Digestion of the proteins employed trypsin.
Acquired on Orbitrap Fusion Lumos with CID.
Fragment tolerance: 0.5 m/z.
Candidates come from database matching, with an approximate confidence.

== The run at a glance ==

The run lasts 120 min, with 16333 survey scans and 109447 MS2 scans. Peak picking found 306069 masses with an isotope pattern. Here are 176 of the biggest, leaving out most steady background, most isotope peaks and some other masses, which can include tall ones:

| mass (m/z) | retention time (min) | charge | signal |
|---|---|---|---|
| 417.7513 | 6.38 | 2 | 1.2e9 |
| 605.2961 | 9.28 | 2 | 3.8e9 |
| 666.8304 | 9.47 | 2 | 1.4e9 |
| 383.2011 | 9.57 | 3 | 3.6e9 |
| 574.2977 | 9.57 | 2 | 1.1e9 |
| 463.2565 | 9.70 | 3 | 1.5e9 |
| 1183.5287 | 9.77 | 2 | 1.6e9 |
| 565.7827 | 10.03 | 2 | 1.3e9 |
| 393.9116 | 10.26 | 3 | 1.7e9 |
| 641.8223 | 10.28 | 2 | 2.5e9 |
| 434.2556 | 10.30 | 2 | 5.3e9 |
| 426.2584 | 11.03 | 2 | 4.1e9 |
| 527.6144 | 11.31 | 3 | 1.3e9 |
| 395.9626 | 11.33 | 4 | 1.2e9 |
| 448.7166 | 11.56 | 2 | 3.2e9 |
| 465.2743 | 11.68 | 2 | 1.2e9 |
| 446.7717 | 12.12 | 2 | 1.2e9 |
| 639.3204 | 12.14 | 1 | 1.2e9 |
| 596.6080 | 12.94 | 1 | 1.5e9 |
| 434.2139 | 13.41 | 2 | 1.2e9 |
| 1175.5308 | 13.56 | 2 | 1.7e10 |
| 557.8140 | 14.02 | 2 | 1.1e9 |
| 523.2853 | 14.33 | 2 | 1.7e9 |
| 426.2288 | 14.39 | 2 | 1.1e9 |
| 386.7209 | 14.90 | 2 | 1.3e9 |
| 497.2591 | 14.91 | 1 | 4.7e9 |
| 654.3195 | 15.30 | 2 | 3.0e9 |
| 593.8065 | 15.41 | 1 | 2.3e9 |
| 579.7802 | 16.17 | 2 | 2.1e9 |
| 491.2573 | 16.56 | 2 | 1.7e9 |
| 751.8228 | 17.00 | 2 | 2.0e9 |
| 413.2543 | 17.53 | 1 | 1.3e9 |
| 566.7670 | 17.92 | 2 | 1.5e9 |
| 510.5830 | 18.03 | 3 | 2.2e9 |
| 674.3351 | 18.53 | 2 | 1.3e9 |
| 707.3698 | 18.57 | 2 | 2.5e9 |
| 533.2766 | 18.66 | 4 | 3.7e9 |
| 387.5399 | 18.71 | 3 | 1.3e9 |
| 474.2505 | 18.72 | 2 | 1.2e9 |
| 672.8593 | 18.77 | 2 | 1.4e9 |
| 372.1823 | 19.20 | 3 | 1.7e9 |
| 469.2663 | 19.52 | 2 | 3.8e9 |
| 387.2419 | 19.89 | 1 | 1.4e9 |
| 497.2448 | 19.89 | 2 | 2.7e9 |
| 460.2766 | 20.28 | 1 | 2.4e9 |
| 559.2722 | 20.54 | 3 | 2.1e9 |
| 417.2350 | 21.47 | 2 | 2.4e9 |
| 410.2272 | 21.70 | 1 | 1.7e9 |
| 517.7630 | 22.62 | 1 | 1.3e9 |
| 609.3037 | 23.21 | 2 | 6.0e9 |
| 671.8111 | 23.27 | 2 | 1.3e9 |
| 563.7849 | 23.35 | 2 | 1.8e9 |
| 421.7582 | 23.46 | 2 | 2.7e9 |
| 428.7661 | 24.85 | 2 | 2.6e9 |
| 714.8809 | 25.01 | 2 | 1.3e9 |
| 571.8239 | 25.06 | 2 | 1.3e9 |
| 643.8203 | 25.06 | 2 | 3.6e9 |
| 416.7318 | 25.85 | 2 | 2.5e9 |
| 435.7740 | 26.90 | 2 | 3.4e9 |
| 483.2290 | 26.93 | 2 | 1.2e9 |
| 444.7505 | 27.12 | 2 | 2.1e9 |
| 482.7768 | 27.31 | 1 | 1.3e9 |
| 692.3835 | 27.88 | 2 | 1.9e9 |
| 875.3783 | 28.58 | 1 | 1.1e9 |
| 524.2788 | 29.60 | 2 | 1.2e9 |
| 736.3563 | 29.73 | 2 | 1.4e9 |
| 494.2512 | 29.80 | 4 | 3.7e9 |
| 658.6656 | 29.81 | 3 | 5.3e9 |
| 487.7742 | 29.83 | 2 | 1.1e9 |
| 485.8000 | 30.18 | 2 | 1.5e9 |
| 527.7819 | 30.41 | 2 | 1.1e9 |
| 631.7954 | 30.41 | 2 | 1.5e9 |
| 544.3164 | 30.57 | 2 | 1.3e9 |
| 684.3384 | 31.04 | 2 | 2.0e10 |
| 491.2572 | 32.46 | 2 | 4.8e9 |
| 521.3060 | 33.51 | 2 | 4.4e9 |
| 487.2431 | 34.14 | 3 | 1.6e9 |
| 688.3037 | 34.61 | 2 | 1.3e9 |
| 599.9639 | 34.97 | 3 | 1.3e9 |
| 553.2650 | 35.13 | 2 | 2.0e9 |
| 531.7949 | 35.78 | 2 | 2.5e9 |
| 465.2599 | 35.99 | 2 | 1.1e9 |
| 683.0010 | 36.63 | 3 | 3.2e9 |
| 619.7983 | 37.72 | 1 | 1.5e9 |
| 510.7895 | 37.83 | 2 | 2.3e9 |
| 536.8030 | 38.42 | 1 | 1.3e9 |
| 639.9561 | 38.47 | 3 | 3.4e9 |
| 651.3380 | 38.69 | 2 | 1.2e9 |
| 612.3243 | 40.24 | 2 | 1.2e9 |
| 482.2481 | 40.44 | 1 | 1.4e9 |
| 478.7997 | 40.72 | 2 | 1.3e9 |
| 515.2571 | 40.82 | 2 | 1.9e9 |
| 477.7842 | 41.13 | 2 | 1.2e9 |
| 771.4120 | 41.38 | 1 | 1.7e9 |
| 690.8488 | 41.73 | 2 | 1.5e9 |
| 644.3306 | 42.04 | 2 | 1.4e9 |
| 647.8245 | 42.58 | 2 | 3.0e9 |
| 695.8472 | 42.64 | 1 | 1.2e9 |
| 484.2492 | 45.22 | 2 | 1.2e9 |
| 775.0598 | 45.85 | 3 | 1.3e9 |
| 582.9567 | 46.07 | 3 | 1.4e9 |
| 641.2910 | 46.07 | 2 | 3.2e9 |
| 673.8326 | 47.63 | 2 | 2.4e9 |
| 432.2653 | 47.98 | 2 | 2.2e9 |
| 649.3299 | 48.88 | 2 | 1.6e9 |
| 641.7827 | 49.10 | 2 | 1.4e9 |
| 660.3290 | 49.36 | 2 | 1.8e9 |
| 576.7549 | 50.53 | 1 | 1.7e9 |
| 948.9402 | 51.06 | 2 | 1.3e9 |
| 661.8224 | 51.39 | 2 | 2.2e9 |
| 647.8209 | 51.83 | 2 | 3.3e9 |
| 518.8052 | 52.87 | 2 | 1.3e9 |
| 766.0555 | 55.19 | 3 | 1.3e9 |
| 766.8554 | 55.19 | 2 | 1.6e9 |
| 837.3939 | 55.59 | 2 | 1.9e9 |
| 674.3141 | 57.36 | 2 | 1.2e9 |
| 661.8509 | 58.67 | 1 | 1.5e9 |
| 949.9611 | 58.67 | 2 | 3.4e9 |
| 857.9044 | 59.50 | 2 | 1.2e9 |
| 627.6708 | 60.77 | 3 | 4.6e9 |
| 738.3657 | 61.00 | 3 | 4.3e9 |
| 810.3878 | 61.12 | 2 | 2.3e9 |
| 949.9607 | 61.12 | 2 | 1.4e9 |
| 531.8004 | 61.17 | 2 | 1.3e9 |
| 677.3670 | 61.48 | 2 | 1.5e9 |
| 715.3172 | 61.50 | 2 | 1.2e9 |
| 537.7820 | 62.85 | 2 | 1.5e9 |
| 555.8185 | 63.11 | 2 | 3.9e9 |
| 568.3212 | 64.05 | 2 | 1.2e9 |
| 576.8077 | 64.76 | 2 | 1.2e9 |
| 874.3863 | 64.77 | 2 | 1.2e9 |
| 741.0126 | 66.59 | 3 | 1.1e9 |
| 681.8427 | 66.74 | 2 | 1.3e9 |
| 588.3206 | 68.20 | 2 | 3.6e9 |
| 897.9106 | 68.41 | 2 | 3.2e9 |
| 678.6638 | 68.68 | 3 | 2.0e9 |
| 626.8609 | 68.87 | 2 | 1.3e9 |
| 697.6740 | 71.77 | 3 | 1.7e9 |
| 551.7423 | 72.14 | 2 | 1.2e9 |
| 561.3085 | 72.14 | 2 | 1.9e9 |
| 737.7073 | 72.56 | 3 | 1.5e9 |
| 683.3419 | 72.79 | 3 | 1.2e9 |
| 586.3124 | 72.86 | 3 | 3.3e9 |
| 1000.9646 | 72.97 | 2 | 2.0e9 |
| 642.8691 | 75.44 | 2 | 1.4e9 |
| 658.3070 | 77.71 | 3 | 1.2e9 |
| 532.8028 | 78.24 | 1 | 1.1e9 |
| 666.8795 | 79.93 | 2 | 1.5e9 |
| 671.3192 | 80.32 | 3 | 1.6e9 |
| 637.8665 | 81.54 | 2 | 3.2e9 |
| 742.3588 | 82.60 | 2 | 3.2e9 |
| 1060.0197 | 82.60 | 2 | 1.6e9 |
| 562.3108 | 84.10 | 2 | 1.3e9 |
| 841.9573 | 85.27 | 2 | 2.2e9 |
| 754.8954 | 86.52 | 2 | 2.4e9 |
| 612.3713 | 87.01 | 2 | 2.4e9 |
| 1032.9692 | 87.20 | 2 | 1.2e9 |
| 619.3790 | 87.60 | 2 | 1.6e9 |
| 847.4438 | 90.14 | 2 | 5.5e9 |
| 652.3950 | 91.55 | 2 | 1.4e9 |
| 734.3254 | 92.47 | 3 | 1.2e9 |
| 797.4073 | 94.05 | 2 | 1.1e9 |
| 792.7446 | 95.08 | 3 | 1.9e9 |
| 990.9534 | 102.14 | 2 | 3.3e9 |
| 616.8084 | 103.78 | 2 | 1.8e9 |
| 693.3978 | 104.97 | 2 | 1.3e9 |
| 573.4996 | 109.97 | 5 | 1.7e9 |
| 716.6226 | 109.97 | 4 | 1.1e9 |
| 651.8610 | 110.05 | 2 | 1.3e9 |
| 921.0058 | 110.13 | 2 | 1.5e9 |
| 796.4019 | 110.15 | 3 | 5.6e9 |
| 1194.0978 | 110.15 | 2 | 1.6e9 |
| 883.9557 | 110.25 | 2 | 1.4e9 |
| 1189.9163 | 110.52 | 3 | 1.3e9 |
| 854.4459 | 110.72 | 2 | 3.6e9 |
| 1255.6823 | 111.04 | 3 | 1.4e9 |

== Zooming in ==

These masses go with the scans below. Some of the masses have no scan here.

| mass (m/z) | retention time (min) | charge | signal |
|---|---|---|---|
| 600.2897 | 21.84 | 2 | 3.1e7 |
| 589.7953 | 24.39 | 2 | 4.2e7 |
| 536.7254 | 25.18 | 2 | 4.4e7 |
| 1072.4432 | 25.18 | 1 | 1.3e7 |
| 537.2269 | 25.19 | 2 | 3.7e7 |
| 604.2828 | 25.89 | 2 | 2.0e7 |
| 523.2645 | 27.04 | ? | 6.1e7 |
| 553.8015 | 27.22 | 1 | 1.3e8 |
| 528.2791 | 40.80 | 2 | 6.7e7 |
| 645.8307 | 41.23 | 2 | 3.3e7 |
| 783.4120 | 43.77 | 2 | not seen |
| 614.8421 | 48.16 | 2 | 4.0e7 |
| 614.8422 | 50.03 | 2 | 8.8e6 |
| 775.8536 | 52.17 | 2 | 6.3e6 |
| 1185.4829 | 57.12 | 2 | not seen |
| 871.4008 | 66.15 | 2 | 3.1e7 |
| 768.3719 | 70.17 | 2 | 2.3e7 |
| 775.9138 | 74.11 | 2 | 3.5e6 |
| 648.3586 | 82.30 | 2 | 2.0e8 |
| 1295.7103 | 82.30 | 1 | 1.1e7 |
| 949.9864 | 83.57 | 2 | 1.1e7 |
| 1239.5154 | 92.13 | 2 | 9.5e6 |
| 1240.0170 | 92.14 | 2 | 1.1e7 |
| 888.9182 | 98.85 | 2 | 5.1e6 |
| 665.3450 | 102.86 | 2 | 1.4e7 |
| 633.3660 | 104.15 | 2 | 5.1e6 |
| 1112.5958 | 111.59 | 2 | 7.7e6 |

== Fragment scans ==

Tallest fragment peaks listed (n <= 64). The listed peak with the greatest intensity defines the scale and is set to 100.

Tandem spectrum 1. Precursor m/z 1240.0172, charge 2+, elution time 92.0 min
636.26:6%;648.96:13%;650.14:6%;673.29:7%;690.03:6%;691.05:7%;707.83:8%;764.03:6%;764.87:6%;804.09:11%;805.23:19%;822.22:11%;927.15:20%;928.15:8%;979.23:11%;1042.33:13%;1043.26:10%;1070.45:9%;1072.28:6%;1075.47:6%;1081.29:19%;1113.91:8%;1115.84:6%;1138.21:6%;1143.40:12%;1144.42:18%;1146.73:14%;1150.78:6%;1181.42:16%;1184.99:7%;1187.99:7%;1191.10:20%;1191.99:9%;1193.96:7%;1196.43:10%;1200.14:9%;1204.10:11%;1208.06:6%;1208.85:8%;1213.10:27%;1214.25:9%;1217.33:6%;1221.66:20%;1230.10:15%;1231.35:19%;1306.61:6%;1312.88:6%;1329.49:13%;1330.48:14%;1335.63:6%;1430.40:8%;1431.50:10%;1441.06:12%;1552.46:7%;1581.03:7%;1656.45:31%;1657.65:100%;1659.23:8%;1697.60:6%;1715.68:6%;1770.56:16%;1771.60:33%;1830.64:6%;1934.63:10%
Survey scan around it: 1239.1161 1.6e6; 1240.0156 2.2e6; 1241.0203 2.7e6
ID: SVMINYNPETVSTDYDMC[Nethylmaleimide]DR via the M+1 peak [good]
Assignments: y4 (648.96); y5 (764.03); y6 (927.15); y7 (1042.33); y8 (1143.40); y10 (1329.49); y11 (1430.40); y13 (1656.45); y14 (1770.56); y17^2 (1081.29); y18^2 (1146.73); b7 (822.22); b12 (1335.63); b6-H2O (690.03); b6-NH3 (691.05); b7-H2O (804.09); b7-NH3 (805.23); b15-NH3 (1697.60); y4+i (650.14); y6+i (928.15); y7+i (1043.26)

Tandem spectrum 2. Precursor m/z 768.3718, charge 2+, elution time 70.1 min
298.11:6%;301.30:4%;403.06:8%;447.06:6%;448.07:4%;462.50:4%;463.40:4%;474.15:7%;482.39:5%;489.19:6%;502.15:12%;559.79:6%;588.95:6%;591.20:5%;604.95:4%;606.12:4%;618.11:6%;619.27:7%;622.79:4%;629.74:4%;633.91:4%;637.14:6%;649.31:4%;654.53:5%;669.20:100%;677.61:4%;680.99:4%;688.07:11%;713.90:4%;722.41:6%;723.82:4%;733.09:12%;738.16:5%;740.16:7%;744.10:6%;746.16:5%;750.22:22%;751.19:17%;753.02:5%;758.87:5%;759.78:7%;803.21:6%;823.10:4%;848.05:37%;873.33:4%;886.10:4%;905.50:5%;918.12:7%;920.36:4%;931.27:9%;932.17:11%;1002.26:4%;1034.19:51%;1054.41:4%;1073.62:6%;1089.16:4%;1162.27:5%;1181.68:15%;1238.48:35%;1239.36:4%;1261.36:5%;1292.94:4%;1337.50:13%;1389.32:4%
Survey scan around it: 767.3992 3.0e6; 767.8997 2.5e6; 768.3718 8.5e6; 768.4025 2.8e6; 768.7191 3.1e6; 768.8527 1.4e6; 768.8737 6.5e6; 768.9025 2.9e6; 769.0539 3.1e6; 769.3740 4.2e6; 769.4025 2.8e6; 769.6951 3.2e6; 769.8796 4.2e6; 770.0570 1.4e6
ID: VVVGFWDDEDVQK [firm]
Assignments: y4 (489.19); y5 (618.11); y6 (733.09); y7 (848.05); y8 (1034.19); y9 (1181.68); y9^2 (591.20); y10 (1238.48); y11 (1337.50); y11^2 (669.20); b3 (298.11); b5 (502.15); b6 (688.07); b7 (803.21); b10 (1162.27); b11 (1261.36); b12 (1389.32); a5 (474.15); y10+i (1239.36)

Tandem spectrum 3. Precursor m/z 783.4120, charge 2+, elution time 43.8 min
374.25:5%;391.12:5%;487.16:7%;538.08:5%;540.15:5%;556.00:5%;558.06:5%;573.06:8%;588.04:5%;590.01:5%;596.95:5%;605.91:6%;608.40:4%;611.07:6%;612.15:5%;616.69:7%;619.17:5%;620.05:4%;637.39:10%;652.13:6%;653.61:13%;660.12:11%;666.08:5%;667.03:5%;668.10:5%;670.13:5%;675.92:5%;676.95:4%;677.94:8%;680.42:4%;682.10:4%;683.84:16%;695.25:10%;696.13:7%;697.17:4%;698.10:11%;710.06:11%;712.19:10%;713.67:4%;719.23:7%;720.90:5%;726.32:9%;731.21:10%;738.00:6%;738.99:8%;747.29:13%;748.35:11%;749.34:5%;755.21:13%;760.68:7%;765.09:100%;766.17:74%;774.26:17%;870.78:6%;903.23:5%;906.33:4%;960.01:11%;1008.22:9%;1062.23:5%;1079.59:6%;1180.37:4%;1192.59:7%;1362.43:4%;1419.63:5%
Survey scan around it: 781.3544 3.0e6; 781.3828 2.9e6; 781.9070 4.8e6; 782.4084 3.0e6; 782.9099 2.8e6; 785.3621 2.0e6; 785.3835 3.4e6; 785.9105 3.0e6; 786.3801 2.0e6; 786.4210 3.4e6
ID: unidentified

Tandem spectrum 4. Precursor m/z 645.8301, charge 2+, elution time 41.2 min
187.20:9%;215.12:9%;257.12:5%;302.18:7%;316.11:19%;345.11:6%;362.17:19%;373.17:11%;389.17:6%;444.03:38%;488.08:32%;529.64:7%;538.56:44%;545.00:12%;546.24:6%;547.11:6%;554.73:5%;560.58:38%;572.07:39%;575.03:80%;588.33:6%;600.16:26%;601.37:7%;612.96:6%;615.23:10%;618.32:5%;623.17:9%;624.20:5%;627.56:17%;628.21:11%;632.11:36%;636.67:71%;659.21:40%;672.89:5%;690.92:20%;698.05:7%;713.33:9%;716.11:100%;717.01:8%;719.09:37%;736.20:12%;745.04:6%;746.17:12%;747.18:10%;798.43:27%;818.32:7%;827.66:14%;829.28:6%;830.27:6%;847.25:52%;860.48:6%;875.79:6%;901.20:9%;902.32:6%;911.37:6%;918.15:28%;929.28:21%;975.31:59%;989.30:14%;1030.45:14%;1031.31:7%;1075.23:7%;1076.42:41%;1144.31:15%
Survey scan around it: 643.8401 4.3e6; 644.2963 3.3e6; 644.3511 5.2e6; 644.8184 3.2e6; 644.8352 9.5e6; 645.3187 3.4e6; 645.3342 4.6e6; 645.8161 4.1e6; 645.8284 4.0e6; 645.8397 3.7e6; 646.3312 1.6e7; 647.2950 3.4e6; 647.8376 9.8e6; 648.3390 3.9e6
ID: AVMAAMGSPLTNK [firm]
Assignments: y3 (362.17); y5 (572.07); y6 (659.21); y7 (716.11); y8 (847.25); y9 (918.15); y10 (989.30); y11^2 (560.58); b4 (373.17); b5 (444.03); b6 (575.03); b7 (632.11); b8 (719.09); b10 (929.28); b11 (1030.45); b12 (1144.31); y8-H2O (829.28); b10-H2O (911.37); y9-NH3 or a10 (901.20); prec-H2O^2 (636.67); y7+i (717.01); b11+i (1031.31)

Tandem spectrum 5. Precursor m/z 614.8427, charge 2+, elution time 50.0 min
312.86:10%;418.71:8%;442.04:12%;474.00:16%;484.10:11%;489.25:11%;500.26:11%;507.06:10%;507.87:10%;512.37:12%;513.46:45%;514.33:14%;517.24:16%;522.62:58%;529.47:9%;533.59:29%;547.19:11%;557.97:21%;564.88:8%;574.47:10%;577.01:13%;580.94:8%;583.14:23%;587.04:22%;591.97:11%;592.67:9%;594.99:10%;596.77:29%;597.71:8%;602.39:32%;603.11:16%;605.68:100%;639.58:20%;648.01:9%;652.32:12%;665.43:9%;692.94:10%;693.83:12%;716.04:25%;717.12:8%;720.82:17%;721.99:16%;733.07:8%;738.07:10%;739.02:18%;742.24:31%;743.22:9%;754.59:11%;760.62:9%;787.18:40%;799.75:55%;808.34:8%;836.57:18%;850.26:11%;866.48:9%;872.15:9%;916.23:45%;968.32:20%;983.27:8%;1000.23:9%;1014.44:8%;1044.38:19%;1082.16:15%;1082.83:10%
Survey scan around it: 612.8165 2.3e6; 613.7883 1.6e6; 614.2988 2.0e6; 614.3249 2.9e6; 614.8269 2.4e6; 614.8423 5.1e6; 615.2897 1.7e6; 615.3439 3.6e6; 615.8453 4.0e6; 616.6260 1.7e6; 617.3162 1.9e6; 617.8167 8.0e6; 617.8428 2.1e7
ID: IAQEAELDLVK [firm]
Assignments: y4 (474.00); y5 (587.04); y6 (716.04); y7 (787.18); y8 (916.23); y9 (1044.38); y9^2 (522.62); b3 (312.86); b4 (442.04); b9 (983.27); b10 (1082.16); b7-NH3 (738.07); prec-H2O^2 (605.68); y6+i (717.12)

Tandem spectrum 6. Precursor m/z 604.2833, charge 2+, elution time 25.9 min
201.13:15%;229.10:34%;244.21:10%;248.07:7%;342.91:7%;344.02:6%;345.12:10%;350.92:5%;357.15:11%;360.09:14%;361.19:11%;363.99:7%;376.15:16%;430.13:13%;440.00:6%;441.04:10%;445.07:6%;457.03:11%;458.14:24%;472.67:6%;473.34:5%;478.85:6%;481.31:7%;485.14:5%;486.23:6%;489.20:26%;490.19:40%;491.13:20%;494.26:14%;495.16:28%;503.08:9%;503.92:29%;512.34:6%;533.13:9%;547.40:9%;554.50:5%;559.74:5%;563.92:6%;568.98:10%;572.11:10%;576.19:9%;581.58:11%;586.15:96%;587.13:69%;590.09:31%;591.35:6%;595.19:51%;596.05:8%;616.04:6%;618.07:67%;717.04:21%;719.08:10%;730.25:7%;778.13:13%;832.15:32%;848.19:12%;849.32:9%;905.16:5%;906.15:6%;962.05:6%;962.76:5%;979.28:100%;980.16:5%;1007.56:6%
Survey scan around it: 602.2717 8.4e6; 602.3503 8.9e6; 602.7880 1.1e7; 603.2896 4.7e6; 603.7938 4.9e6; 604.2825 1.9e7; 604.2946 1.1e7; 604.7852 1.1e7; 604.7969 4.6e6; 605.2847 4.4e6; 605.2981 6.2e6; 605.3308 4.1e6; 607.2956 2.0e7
ID: VEFDVEEGQR [firm]
Assignments: y3 (360.09); y4 (489.20); y5 (618.07); y6 (717.04); y7 (832.15); y8 (979.28); y8^2 (490.19); b2 (229.10); b3 (376.15); b5 (590.09); b6 (719.08); b7 (848.19); b8 (905.16); b5-H2O (572.11); a2 (201.13); prec-H2O^2 (595.19); y8+i (980.16)

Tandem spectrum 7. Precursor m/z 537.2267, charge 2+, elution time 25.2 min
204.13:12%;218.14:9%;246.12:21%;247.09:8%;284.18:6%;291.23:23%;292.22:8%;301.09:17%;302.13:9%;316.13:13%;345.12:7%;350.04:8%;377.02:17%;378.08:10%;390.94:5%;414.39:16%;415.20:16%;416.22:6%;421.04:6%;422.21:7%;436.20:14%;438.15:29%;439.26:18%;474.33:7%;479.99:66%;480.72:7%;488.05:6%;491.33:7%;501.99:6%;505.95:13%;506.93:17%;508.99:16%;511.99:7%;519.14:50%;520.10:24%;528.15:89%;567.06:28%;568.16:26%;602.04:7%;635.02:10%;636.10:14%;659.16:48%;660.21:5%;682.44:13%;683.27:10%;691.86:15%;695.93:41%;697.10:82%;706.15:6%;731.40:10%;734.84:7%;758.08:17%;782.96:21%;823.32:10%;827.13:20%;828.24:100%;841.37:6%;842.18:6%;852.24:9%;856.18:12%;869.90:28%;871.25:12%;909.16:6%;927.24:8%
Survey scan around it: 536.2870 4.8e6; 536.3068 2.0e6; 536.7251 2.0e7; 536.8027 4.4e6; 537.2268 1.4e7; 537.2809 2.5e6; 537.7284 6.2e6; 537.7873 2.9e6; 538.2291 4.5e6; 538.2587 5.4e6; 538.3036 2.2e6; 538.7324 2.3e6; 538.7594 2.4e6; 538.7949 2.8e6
ID: GGMMEEFSGK via the M+1 peak [firm]
Assignments: y2 (204.13); y3 (291.23); y4 (438.15); y5 (567.06); y5^2 (284.18); y6 (695.93); y7 (827.13); y8^2 (479.99); b3 (246.12); b4 (377.02); b5 (505.95); b6 (635.02); y4-NH3 (421.04); b5-H2O (488.05); a3 (218.14)

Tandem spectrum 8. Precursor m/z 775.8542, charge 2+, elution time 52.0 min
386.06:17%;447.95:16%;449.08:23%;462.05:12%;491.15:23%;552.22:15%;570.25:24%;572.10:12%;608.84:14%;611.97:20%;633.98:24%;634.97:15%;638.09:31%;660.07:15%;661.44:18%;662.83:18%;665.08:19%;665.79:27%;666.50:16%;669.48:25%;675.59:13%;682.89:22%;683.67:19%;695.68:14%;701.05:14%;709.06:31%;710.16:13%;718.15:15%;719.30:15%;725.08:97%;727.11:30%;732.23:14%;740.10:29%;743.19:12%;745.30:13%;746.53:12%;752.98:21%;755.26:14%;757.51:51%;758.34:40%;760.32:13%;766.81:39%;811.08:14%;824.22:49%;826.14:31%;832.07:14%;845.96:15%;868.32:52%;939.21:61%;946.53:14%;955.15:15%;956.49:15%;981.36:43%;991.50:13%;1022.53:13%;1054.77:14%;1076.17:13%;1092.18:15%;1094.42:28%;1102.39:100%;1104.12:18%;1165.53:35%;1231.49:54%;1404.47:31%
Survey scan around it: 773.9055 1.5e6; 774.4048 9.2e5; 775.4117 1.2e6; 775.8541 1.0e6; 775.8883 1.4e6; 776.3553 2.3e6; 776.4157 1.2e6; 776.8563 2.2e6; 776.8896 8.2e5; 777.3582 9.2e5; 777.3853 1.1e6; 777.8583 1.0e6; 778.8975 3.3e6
ID: YGVEYDVSFSEQK [firm]
Assignments: y4 (491.15); y5 (638.09); y6 (725.08); y7 (824.22); y8 (939.21); y9 (1102.39); y10 (1231.49); y11^2 (665.79); b4 (449.08); b5 (611.97); b6 (727.11); b7 (826.14); b12 (1404.47); y3-H2O (386.06); b6-H2O (709.06); prec-H2O^2 (766.81); b6-H2O+i (710.16)

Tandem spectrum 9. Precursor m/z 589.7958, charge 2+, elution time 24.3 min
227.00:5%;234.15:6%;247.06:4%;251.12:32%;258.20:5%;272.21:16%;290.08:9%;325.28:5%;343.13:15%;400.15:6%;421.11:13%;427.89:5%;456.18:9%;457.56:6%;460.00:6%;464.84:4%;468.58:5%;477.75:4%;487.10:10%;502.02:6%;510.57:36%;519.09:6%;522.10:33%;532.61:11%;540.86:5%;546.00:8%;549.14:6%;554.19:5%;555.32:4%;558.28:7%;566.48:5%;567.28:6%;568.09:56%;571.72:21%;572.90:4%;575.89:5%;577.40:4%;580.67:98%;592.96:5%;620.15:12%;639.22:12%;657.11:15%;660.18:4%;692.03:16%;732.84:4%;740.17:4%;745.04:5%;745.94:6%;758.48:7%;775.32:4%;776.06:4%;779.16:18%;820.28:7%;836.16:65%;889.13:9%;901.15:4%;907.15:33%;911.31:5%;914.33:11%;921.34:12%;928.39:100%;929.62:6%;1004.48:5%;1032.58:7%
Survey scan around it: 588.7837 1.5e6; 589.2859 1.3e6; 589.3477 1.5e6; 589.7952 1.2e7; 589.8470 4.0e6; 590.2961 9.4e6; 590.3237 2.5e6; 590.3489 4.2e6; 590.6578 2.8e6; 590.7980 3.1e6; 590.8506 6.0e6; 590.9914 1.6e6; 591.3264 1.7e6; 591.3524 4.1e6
ID: SALAGSVATMDR [firm]
Assignments: y2 (290.08); y3 (421.11); y4 (522.10); y5 (592.96); y6 (692.03); y7 (779.16); y8 (836.16); y9 (907.15); y10^2 (510.57); b3 (272.21); b4 (343.13); b5 (400.15); b6 (487.10); b8 (657.11); b10 (889.13); b11 (1004.48); b7-H2O (568.09); b8-H2O (639.22); b9-H2O (740.17); prec-H2O^2 (580.67)

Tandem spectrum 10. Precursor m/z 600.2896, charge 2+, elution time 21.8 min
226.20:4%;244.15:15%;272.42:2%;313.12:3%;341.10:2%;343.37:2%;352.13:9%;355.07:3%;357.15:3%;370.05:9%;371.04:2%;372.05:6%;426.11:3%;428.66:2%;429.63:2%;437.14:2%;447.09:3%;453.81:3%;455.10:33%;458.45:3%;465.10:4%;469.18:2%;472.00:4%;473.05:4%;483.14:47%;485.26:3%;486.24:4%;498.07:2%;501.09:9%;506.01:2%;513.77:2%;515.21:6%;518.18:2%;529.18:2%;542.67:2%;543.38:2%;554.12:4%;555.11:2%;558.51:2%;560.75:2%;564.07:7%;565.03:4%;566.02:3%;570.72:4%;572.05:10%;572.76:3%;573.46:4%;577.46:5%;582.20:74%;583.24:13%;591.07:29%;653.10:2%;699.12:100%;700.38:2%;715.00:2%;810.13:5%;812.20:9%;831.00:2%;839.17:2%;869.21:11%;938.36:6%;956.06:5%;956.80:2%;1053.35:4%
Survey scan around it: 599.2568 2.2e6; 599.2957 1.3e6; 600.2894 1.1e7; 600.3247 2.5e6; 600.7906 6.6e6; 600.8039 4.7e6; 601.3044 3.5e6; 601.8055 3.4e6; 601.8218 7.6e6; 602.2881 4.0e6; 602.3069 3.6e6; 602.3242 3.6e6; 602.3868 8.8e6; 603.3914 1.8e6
ID: EGGSGIVC[Nethylmaleimide]QPK [firm]
Assignments: y2 (244.15); y3 (372.05); y5 (699.12); y6 (812.20); y7 (869.21); b6 (501.09); y3-NH3 (355.07); b5-H2O (370.05); b6-H2O (483.14); b8-H2O (810.13); a6 (473.05); a7 (572.05); y4-H2O or b7-H2O (582.20); prec-H2O^2 (591.07); b5-H2O+i (371.04)

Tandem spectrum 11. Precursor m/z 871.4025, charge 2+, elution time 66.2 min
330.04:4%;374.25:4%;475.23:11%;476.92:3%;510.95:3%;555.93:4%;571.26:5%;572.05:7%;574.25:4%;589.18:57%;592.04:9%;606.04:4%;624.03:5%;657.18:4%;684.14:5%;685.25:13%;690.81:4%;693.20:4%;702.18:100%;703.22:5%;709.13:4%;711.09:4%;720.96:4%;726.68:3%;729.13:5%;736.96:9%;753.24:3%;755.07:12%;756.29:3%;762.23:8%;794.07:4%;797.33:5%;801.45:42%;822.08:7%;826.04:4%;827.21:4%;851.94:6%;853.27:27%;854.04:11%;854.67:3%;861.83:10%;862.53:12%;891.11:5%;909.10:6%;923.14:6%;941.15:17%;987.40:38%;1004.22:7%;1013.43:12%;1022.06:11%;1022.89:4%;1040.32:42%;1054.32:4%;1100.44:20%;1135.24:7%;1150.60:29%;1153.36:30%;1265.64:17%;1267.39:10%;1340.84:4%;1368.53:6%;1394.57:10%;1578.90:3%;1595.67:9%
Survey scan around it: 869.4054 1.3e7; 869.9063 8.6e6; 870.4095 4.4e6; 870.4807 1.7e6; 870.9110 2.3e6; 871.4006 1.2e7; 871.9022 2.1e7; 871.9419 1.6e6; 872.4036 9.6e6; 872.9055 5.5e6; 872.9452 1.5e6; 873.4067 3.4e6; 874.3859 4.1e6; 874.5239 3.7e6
ID: MSEEDYDAVLNTNLK [firm]
Assignments: y3 (374.25); y4 (475.23); y5 (589.18); y6 (702.18); y7 (801.45); y9 (987.40); y10 (1150.60); y11 (1265.64); y12 (1394.57); y13^2 (762.23); b4 (476.92); b5 (592.04); b6 (755.07); b8 (941.15); b9 (1040.32); b10 (1153.36); b11 (1267.39); b12 (1368.53); b14 (1595.67); y5-H2O (571.26); y6-NH3 (685.25); b3-H2O (330.04); b5-H2O (574.25); b6-H2O (736.96); b8-H2O (923.14); b10-H2O (1135.24); prec-H2O^2 (862.53); y6+i (703.22)

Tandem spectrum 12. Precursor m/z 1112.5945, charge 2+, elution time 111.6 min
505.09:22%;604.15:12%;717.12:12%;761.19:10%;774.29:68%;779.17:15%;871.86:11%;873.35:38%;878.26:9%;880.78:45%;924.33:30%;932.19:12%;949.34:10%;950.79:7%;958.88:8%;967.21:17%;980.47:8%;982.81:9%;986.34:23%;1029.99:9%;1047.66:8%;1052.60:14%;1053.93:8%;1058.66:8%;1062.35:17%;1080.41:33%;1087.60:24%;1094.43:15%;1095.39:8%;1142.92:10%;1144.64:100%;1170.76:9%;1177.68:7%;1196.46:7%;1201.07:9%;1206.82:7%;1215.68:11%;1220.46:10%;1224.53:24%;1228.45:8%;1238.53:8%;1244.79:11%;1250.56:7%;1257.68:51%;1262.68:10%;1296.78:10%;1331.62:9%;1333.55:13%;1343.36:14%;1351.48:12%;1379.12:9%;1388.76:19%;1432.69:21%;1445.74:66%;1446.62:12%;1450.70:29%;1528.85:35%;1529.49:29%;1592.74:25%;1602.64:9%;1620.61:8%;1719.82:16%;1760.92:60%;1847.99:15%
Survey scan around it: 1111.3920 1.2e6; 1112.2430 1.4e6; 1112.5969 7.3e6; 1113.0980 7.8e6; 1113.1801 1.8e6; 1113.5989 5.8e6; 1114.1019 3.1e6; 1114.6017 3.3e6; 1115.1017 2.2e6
ID: ASAFSPAFGMIGTLVGLVNMLK [firm]
Assignments: y4 (505.09); y6 (717.12); y7 (774.29); y8 (873.35); y9 (986.34); y10 (1087.60); y11 (1144.64); y12 (1257.68); y13 (1388.76); y14 (1445.74); y15 (1592.74); y17 (1760.92); y17^2 (880.78); y18 (1847.99); y18^2 (924.33); b8 (779.17); b10 (967.21); b11 (1080.41); b13 (1238.53); b14 (1351.48); b15 (1450.70); b17 (1620.61); b18 (1719.82); b8-H2O (761.19); b10-H2O (949.34); b11-H2O (1062.35); b13-H2O (1220.46); b14-H2O (1333.55); b15-H2O (1432.69); b17-H2O (1602.64); y5 or a7 (604.15); y14+i (1446.62)

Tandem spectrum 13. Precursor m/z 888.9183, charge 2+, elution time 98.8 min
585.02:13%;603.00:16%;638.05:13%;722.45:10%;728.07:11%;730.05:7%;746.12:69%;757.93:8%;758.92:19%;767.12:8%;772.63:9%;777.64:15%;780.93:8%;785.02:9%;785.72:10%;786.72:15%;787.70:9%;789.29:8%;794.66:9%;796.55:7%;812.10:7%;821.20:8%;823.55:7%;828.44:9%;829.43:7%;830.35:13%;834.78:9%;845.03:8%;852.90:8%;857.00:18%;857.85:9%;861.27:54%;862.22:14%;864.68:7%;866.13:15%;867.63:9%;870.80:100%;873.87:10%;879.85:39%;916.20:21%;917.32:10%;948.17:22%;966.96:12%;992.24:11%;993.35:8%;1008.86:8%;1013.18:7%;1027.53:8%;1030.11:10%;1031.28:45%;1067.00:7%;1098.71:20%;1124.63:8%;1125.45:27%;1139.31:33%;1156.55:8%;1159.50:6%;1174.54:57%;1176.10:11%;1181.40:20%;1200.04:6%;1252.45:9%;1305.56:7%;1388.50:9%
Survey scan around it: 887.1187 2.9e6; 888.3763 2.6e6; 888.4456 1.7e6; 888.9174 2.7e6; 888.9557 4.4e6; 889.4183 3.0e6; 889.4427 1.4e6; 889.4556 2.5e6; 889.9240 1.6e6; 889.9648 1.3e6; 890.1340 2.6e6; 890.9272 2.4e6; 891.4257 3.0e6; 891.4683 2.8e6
ID: VFDYIFMDPPYNQK [good]
Assignments: y6 (746.12); y7 (861.27); y8 (992.24); y9 (1139.31); y10 (1252.45); b5 (638.05); b7 (916.20); b8 (1031.28); b11 (1388.50); b6-H2O (767.12); b8-H2O (1013.18); prec-H2O^2 (879.85); y7+i (862.22); b7+i (917.32); y8+i (993.35)

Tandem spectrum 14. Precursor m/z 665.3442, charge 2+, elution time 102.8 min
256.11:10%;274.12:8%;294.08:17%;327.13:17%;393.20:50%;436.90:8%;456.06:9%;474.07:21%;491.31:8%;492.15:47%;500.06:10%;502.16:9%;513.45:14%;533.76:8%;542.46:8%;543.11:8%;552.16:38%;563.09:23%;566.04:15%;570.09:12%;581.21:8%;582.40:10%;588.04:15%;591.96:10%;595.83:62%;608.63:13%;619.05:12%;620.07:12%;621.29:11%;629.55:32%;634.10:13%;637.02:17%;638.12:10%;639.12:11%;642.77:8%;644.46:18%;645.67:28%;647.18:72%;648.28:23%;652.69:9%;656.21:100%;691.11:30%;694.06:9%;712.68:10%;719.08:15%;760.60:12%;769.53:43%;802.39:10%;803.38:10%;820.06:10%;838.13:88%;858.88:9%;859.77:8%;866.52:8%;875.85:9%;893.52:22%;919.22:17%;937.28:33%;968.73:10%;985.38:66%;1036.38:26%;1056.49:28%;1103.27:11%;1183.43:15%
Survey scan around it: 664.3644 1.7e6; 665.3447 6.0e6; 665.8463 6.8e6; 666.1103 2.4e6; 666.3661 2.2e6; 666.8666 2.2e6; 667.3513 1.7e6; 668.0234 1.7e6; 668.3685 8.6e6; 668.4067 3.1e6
ID: DGTAFFQAVVFK [firm]
Assignments: y2 (294.08); y3 (393.20); y5 (563.09); y6 (691.11); y8 (985.38); y9 (1056.49); b3 (274.12); b6 (639.12); b9 (937.28); b10 (1036.38); b11 (1183.43); b9-H2O (919.22); b5-H2O or y4-H2O (474.07); y4 or b5 (492.15); y7 or b8 (838.13); prec-H2O^2 (656.21)

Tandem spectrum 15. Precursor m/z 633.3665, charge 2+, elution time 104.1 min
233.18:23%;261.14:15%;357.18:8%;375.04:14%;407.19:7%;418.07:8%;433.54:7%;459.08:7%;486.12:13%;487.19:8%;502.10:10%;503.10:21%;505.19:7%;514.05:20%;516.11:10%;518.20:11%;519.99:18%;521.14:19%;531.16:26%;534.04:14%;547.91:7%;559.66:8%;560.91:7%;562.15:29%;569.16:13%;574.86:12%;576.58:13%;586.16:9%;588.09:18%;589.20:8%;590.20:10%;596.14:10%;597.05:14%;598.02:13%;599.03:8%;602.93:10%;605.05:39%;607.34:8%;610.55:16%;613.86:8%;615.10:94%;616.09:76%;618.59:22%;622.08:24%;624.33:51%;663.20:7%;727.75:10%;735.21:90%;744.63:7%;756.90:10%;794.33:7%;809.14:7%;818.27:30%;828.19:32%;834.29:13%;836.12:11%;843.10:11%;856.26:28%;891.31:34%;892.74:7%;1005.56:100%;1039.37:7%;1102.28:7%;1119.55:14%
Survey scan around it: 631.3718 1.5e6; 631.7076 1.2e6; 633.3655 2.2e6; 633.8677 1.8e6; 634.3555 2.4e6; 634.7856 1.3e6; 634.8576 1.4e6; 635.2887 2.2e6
ID: FINGVLTNFLK [firm]
Assignments: y3 (407.19); y4 (521.14); y5 (622.08); y6 (735.21); y7 (834.29); y8 (891.31); y9 (1005.56); y10^2 (559.66); b2 (261.14); b3 (375.04); b5 (531.16); b10 (1119.55); b3-H2O (357.18); b5-NH3 (514.05); b10-NH3 (1102.28); a2 (233.18); prec-H2O^2 (624.33)

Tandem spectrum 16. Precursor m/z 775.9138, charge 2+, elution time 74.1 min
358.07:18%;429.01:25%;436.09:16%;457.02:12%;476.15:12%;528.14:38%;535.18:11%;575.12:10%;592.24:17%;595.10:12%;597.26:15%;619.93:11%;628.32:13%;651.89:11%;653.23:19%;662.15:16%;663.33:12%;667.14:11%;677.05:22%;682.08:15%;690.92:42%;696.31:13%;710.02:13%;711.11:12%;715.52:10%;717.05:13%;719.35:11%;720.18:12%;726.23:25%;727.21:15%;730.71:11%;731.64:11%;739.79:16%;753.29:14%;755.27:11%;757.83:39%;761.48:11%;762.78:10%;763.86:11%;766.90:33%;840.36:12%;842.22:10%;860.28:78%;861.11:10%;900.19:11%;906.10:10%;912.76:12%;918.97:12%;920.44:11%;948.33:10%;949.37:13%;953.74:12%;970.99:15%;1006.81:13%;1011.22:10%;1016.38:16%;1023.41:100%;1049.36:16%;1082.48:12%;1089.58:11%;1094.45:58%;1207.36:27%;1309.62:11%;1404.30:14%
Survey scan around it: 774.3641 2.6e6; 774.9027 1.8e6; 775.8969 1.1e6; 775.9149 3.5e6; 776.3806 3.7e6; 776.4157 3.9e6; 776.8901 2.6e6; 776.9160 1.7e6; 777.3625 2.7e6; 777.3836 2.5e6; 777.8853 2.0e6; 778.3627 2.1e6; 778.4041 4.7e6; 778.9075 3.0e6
ID: VPFLAYSPSLQGSGK [good]
Assignments: y5 (476.15); y9 (860.28); y10 (1023.41); y11 (1094.45); y12 (1207.36); y14^2 (726.23); b4 (457.02); b5 (528.14); b6 (690.92); y8-H2O (755.27); prec-H2O^2 (766.90); y9+i (861.11)

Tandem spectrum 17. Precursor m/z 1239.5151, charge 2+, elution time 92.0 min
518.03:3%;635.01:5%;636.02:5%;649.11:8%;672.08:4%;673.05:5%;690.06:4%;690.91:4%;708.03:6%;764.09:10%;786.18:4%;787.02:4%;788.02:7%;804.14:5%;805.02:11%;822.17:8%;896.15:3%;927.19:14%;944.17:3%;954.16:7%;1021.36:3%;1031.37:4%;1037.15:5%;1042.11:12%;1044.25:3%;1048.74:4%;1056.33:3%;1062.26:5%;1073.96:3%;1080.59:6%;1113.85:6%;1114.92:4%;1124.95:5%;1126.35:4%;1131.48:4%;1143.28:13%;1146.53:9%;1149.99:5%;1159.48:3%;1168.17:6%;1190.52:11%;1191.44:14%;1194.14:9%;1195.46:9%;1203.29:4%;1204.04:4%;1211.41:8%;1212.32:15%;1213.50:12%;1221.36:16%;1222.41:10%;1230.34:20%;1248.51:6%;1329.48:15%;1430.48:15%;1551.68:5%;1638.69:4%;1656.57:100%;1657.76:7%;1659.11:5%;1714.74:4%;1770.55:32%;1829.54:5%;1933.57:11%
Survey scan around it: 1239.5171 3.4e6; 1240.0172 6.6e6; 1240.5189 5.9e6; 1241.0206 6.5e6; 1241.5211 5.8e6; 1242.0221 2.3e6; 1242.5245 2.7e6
ID: SVMINYNPETVSTDYDMC[Nethylmaleimide]DR [firm]
Assignments: y3 (518.03); y4 (649.11); y5 (764.09); y6 (927.19); y7 (1042.11); y8 (1143.28); y9 (1230.34); y10 (1329.48); y11 (1430.48); y13 (1656.57); y14 (1770.55); y15 (1933.57); y18^2 (1146.53); b7 (822.17); b11 (1248.51); b14 (1551.68); b15 (1714.74); b16 (1829.54); y8-NH3 (1126.35); y9-H2O (1212.32); b6-H2O (690.06); b7-H2O (804.14); b9-NH3 (1031.37); b10-H2O (1131.48); y9-H2O+i (1213.50); y13+i (1657.76)

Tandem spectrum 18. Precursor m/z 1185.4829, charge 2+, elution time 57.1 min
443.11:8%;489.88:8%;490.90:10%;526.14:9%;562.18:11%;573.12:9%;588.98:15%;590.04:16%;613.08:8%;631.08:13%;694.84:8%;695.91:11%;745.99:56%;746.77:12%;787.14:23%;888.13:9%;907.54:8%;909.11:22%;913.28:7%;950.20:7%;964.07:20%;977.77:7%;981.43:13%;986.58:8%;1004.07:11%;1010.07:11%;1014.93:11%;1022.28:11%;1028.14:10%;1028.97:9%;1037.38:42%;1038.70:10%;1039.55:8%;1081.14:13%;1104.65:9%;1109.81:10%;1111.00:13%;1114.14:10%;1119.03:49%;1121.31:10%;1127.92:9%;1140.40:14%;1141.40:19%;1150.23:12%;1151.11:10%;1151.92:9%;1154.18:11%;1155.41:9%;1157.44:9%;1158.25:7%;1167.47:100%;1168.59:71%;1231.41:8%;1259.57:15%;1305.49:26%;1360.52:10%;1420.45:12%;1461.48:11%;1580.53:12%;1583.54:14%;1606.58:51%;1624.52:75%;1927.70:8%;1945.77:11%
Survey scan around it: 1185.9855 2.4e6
ID: C[Nethylmaleimide]LTTNEYDGHTTYPSHQYD [firm]
Assignments: y4 (562.18); y6 (745.99); y7 (909.11); y8 (1010.07); y11 (1305.49); y12 (1420.45); y13 (1583.54); y17^2 (1014.93); b3 (443.11); b6 (787.14); b7 (950.20); b10 (1259.57); b11 (1360.52); b12 (1461.48); b13 (1624.52); b16 (1945.77); b18^2 (1119.03); y5-H2O (631.08); b4-H2O (526.14); b13-H2O (1606.58); b17^2 or a8 (1037.38)

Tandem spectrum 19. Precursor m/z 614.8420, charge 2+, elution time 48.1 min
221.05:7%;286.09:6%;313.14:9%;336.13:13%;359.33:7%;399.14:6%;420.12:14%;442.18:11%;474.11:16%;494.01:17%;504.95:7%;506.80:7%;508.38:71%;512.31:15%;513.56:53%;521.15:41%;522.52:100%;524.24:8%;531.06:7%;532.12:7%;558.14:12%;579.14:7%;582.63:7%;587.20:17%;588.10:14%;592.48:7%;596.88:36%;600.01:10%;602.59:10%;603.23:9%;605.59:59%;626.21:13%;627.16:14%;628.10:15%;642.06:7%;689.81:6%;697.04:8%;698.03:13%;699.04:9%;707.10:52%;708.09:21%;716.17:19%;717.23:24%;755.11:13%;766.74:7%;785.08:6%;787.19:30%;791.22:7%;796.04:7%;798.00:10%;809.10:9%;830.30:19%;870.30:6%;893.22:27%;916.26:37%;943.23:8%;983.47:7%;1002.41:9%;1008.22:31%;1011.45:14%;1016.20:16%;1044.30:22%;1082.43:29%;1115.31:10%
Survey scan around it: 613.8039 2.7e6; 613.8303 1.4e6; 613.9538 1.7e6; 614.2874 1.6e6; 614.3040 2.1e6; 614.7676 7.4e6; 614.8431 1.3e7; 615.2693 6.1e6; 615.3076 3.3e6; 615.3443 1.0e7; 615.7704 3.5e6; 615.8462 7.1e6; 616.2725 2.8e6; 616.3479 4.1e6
Same precursor as scan 5, but 2 min earlier. Recurring here: that scan's b10, y4, y5, y6, y7, y8, y9 and y9^2.
ID: IAQEAELDLVK [firm]
Assignments: y4 (474.11); y5 (587.20); y6 (716.17); y7 (787.19); y8 (916.26); y9 (1044.30); y9^2 (522.52); y10 (1115.31); y10^2 (558.14); b3 (313.14); b4 (442.18); b6 (642.06); b7 (755.11); b8 (870.30); b9 (983.47); b10 (1082.43); prec-H2O^2 (605.59)

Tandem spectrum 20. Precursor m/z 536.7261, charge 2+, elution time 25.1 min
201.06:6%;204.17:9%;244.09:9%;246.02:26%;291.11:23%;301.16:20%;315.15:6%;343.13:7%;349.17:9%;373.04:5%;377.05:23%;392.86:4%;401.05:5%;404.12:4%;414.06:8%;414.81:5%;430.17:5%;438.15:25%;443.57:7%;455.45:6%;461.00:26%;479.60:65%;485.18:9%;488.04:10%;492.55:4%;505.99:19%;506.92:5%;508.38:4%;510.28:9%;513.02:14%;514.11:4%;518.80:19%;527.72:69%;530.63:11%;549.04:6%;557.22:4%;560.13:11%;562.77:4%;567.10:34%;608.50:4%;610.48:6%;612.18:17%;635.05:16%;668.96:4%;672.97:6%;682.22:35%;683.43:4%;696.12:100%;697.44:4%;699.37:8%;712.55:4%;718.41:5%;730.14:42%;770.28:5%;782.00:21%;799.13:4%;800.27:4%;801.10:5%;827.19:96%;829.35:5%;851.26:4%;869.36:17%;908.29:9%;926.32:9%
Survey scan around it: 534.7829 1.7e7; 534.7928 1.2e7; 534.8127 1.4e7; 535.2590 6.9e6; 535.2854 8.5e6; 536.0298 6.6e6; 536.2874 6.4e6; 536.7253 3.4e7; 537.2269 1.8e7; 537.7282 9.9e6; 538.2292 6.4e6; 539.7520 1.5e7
ID: GGMMEEFSGK [firm]
Assignments: y2 (204.17); y3 (291.11); y4 (438.15); y5 (567.10); y6 (696.12); y7 (827.19); y7^2 (414.06); y8^2 (479.60); b3 (246.02); b4 (377.05); b5 (505.99); b6 (635.05); b7 (782.00); b8 (869.36); b9 (926.32); b5-H2O (488.04); b8-H2O (851.26); b9-H2O (908.29); prec-H2O^2 (527.72); b5+i (506.92)

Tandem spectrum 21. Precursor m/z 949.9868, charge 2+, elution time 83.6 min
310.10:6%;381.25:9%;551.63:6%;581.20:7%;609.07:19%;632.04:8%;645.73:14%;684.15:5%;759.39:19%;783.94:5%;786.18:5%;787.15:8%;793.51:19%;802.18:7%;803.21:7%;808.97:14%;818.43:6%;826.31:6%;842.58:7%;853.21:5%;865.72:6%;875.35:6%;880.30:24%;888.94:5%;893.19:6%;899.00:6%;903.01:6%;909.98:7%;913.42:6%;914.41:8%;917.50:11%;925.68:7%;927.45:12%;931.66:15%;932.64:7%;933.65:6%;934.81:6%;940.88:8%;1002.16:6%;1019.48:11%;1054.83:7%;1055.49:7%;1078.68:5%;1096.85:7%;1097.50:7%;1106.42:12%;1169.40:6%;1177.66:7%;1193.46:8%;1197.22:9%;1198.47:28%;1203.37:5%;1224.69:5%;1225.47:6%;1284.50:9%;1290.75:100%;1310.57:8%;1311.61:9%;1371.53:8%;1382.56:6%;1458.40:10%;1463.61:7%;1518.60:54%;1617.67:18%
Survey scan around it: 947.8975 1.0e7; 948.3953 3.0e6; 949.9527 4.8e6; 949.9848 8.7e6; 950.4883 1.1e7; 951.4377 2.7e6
ID: APIVC[Nethylmaleimide]PNQASPFLSTTK [firm]
Assignments: y7 (793.51); y8 (880.30); y11 (1193.46); y12 (1290.75); y12^2 (645.73); y13 (1518.60); y14 (1617.67); y16^2 (914.41); b4 (381.25); b5 (609.07); b9 (1019.48); b10 (1106.42); b11 (1203.37); b13 (1463.61); b7-H2O (802.18); a5 (581.20); prec-H2O^2 (940.88)

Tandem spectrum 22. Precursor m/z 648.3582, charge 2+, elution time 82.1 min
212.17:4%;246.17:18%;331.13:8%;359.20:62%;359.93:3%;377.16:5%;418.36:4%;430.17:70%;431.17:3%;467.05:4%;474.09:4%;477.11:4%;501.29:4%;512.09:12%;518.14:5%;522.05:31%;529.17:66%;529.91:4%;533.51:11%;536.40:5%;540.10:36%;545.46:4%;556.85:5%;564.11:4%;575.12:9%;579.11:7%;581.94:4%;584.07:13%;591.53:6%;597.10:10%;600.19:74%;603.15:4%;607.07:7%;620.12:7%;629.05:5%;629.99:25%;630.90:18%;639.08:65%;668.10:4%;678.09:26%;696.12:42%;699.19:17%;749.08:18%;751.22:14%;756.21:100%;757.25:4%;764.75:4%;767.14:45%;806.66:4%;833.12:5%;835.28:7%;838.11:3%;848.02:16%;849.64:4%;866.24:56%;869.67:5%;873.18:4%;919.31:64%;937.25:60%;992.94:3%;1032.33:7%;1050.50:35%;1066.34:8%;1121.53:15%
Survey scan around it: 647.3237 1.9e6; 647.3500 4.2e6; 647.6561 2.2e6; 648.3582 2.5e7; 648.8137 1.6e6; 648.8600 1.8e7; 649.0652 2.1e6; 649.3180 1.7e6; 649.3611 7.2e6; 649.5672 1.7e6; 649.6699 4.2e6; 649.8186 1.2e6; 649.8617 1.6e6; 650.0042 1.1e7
ID: GATFYGVAVALAR [firm]
Assignments: y2 (246.17); y3 (359.20); y4 (430.17); y5 (529.17); y6 (600.19); y7 (699.19); y8 (756.21); y9 (919.31); y10 (1066.34); y10^2 (533.51); y11^2 (584.07); b4 (377.16); b5 (540.10); b6 (597.10); b7 (696.12); b8 (767.14); b9 (866.24); b10 (937.25); b11 (1050.50); b12 (1121.53); y11-H2O^2 (575.12); b5-H2O (522.05); b6-H2O (579.11); b7-H2O (678.09); b8-H2O (749.08); b11-H2O (1032.33); a5 or y5-NH3 (512.09); prec-H2O^2 (639.08); y4+i (431.17); y8+i (757.25)

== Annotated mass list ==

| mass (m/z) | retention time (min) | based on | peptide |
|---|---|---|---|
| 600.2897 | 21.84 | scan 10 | EGGSGIVC[Nethylmaleimide]QPK |
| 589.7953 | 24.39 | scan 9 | SALAGSVATMDR |
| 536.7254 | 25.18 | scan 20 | GGMMEEFSGK |
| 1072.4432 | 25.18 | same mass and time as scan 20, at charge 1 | GGMMEEFSGK |
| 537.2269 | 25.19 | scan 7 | GGMMEEFSGK via the M+1 peak |
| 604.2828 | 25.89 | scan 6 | VEFDVEEGQR |
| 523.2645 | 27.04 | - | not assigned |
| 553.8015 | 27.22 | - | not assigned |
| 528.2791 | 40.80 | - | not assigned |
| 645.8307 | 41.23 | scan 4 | AVMAAMGSPLTNK |
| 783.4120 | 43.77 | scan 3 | not assigned |
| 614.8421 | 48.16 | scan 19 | IAQEAELDLVK |
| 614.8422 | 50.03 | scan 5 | IAQEAELDLVK |
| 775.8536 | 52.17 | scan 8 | YGVEYDVSFSEQK |
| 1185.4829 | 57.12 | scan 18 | C[Nethylmaleimide]LTTNEYDGHTTYPSHQYD |
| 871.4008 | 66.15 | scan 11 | MSEEDYDAVLNTNLK |
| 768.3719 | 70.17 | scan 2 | VVVGFWDDEDVQK |
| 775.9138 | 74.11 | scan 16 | VPFLAYSPSLQGSGK |
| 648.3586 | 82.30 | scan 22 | GATFYGVAVALAR |
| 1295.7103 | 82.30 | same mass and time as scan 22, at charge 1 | GATFYGVAVALAR |
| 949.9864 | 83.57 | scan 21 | APIVC[Nethylmaleimide]PNQASPFLSTTK |
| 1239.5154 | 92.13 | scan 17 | SVMINYNPETVSTDYDMC[Nethylmaleimide]DR |
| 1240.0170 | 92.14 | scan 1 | SVMINYNPETVSTDYDMC[Nethylmaleimide]DR via the M+1 peak |
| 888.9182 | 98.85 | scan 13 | VFDYIFMDPPYNQK |
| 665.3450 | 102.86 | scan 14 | DGTAFFQAVVFK |
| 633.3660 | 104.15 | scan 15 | FINGVLTNFLK |
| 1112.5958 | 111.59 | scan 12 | ASAFSPAFGMIGTLVGLVNMLK |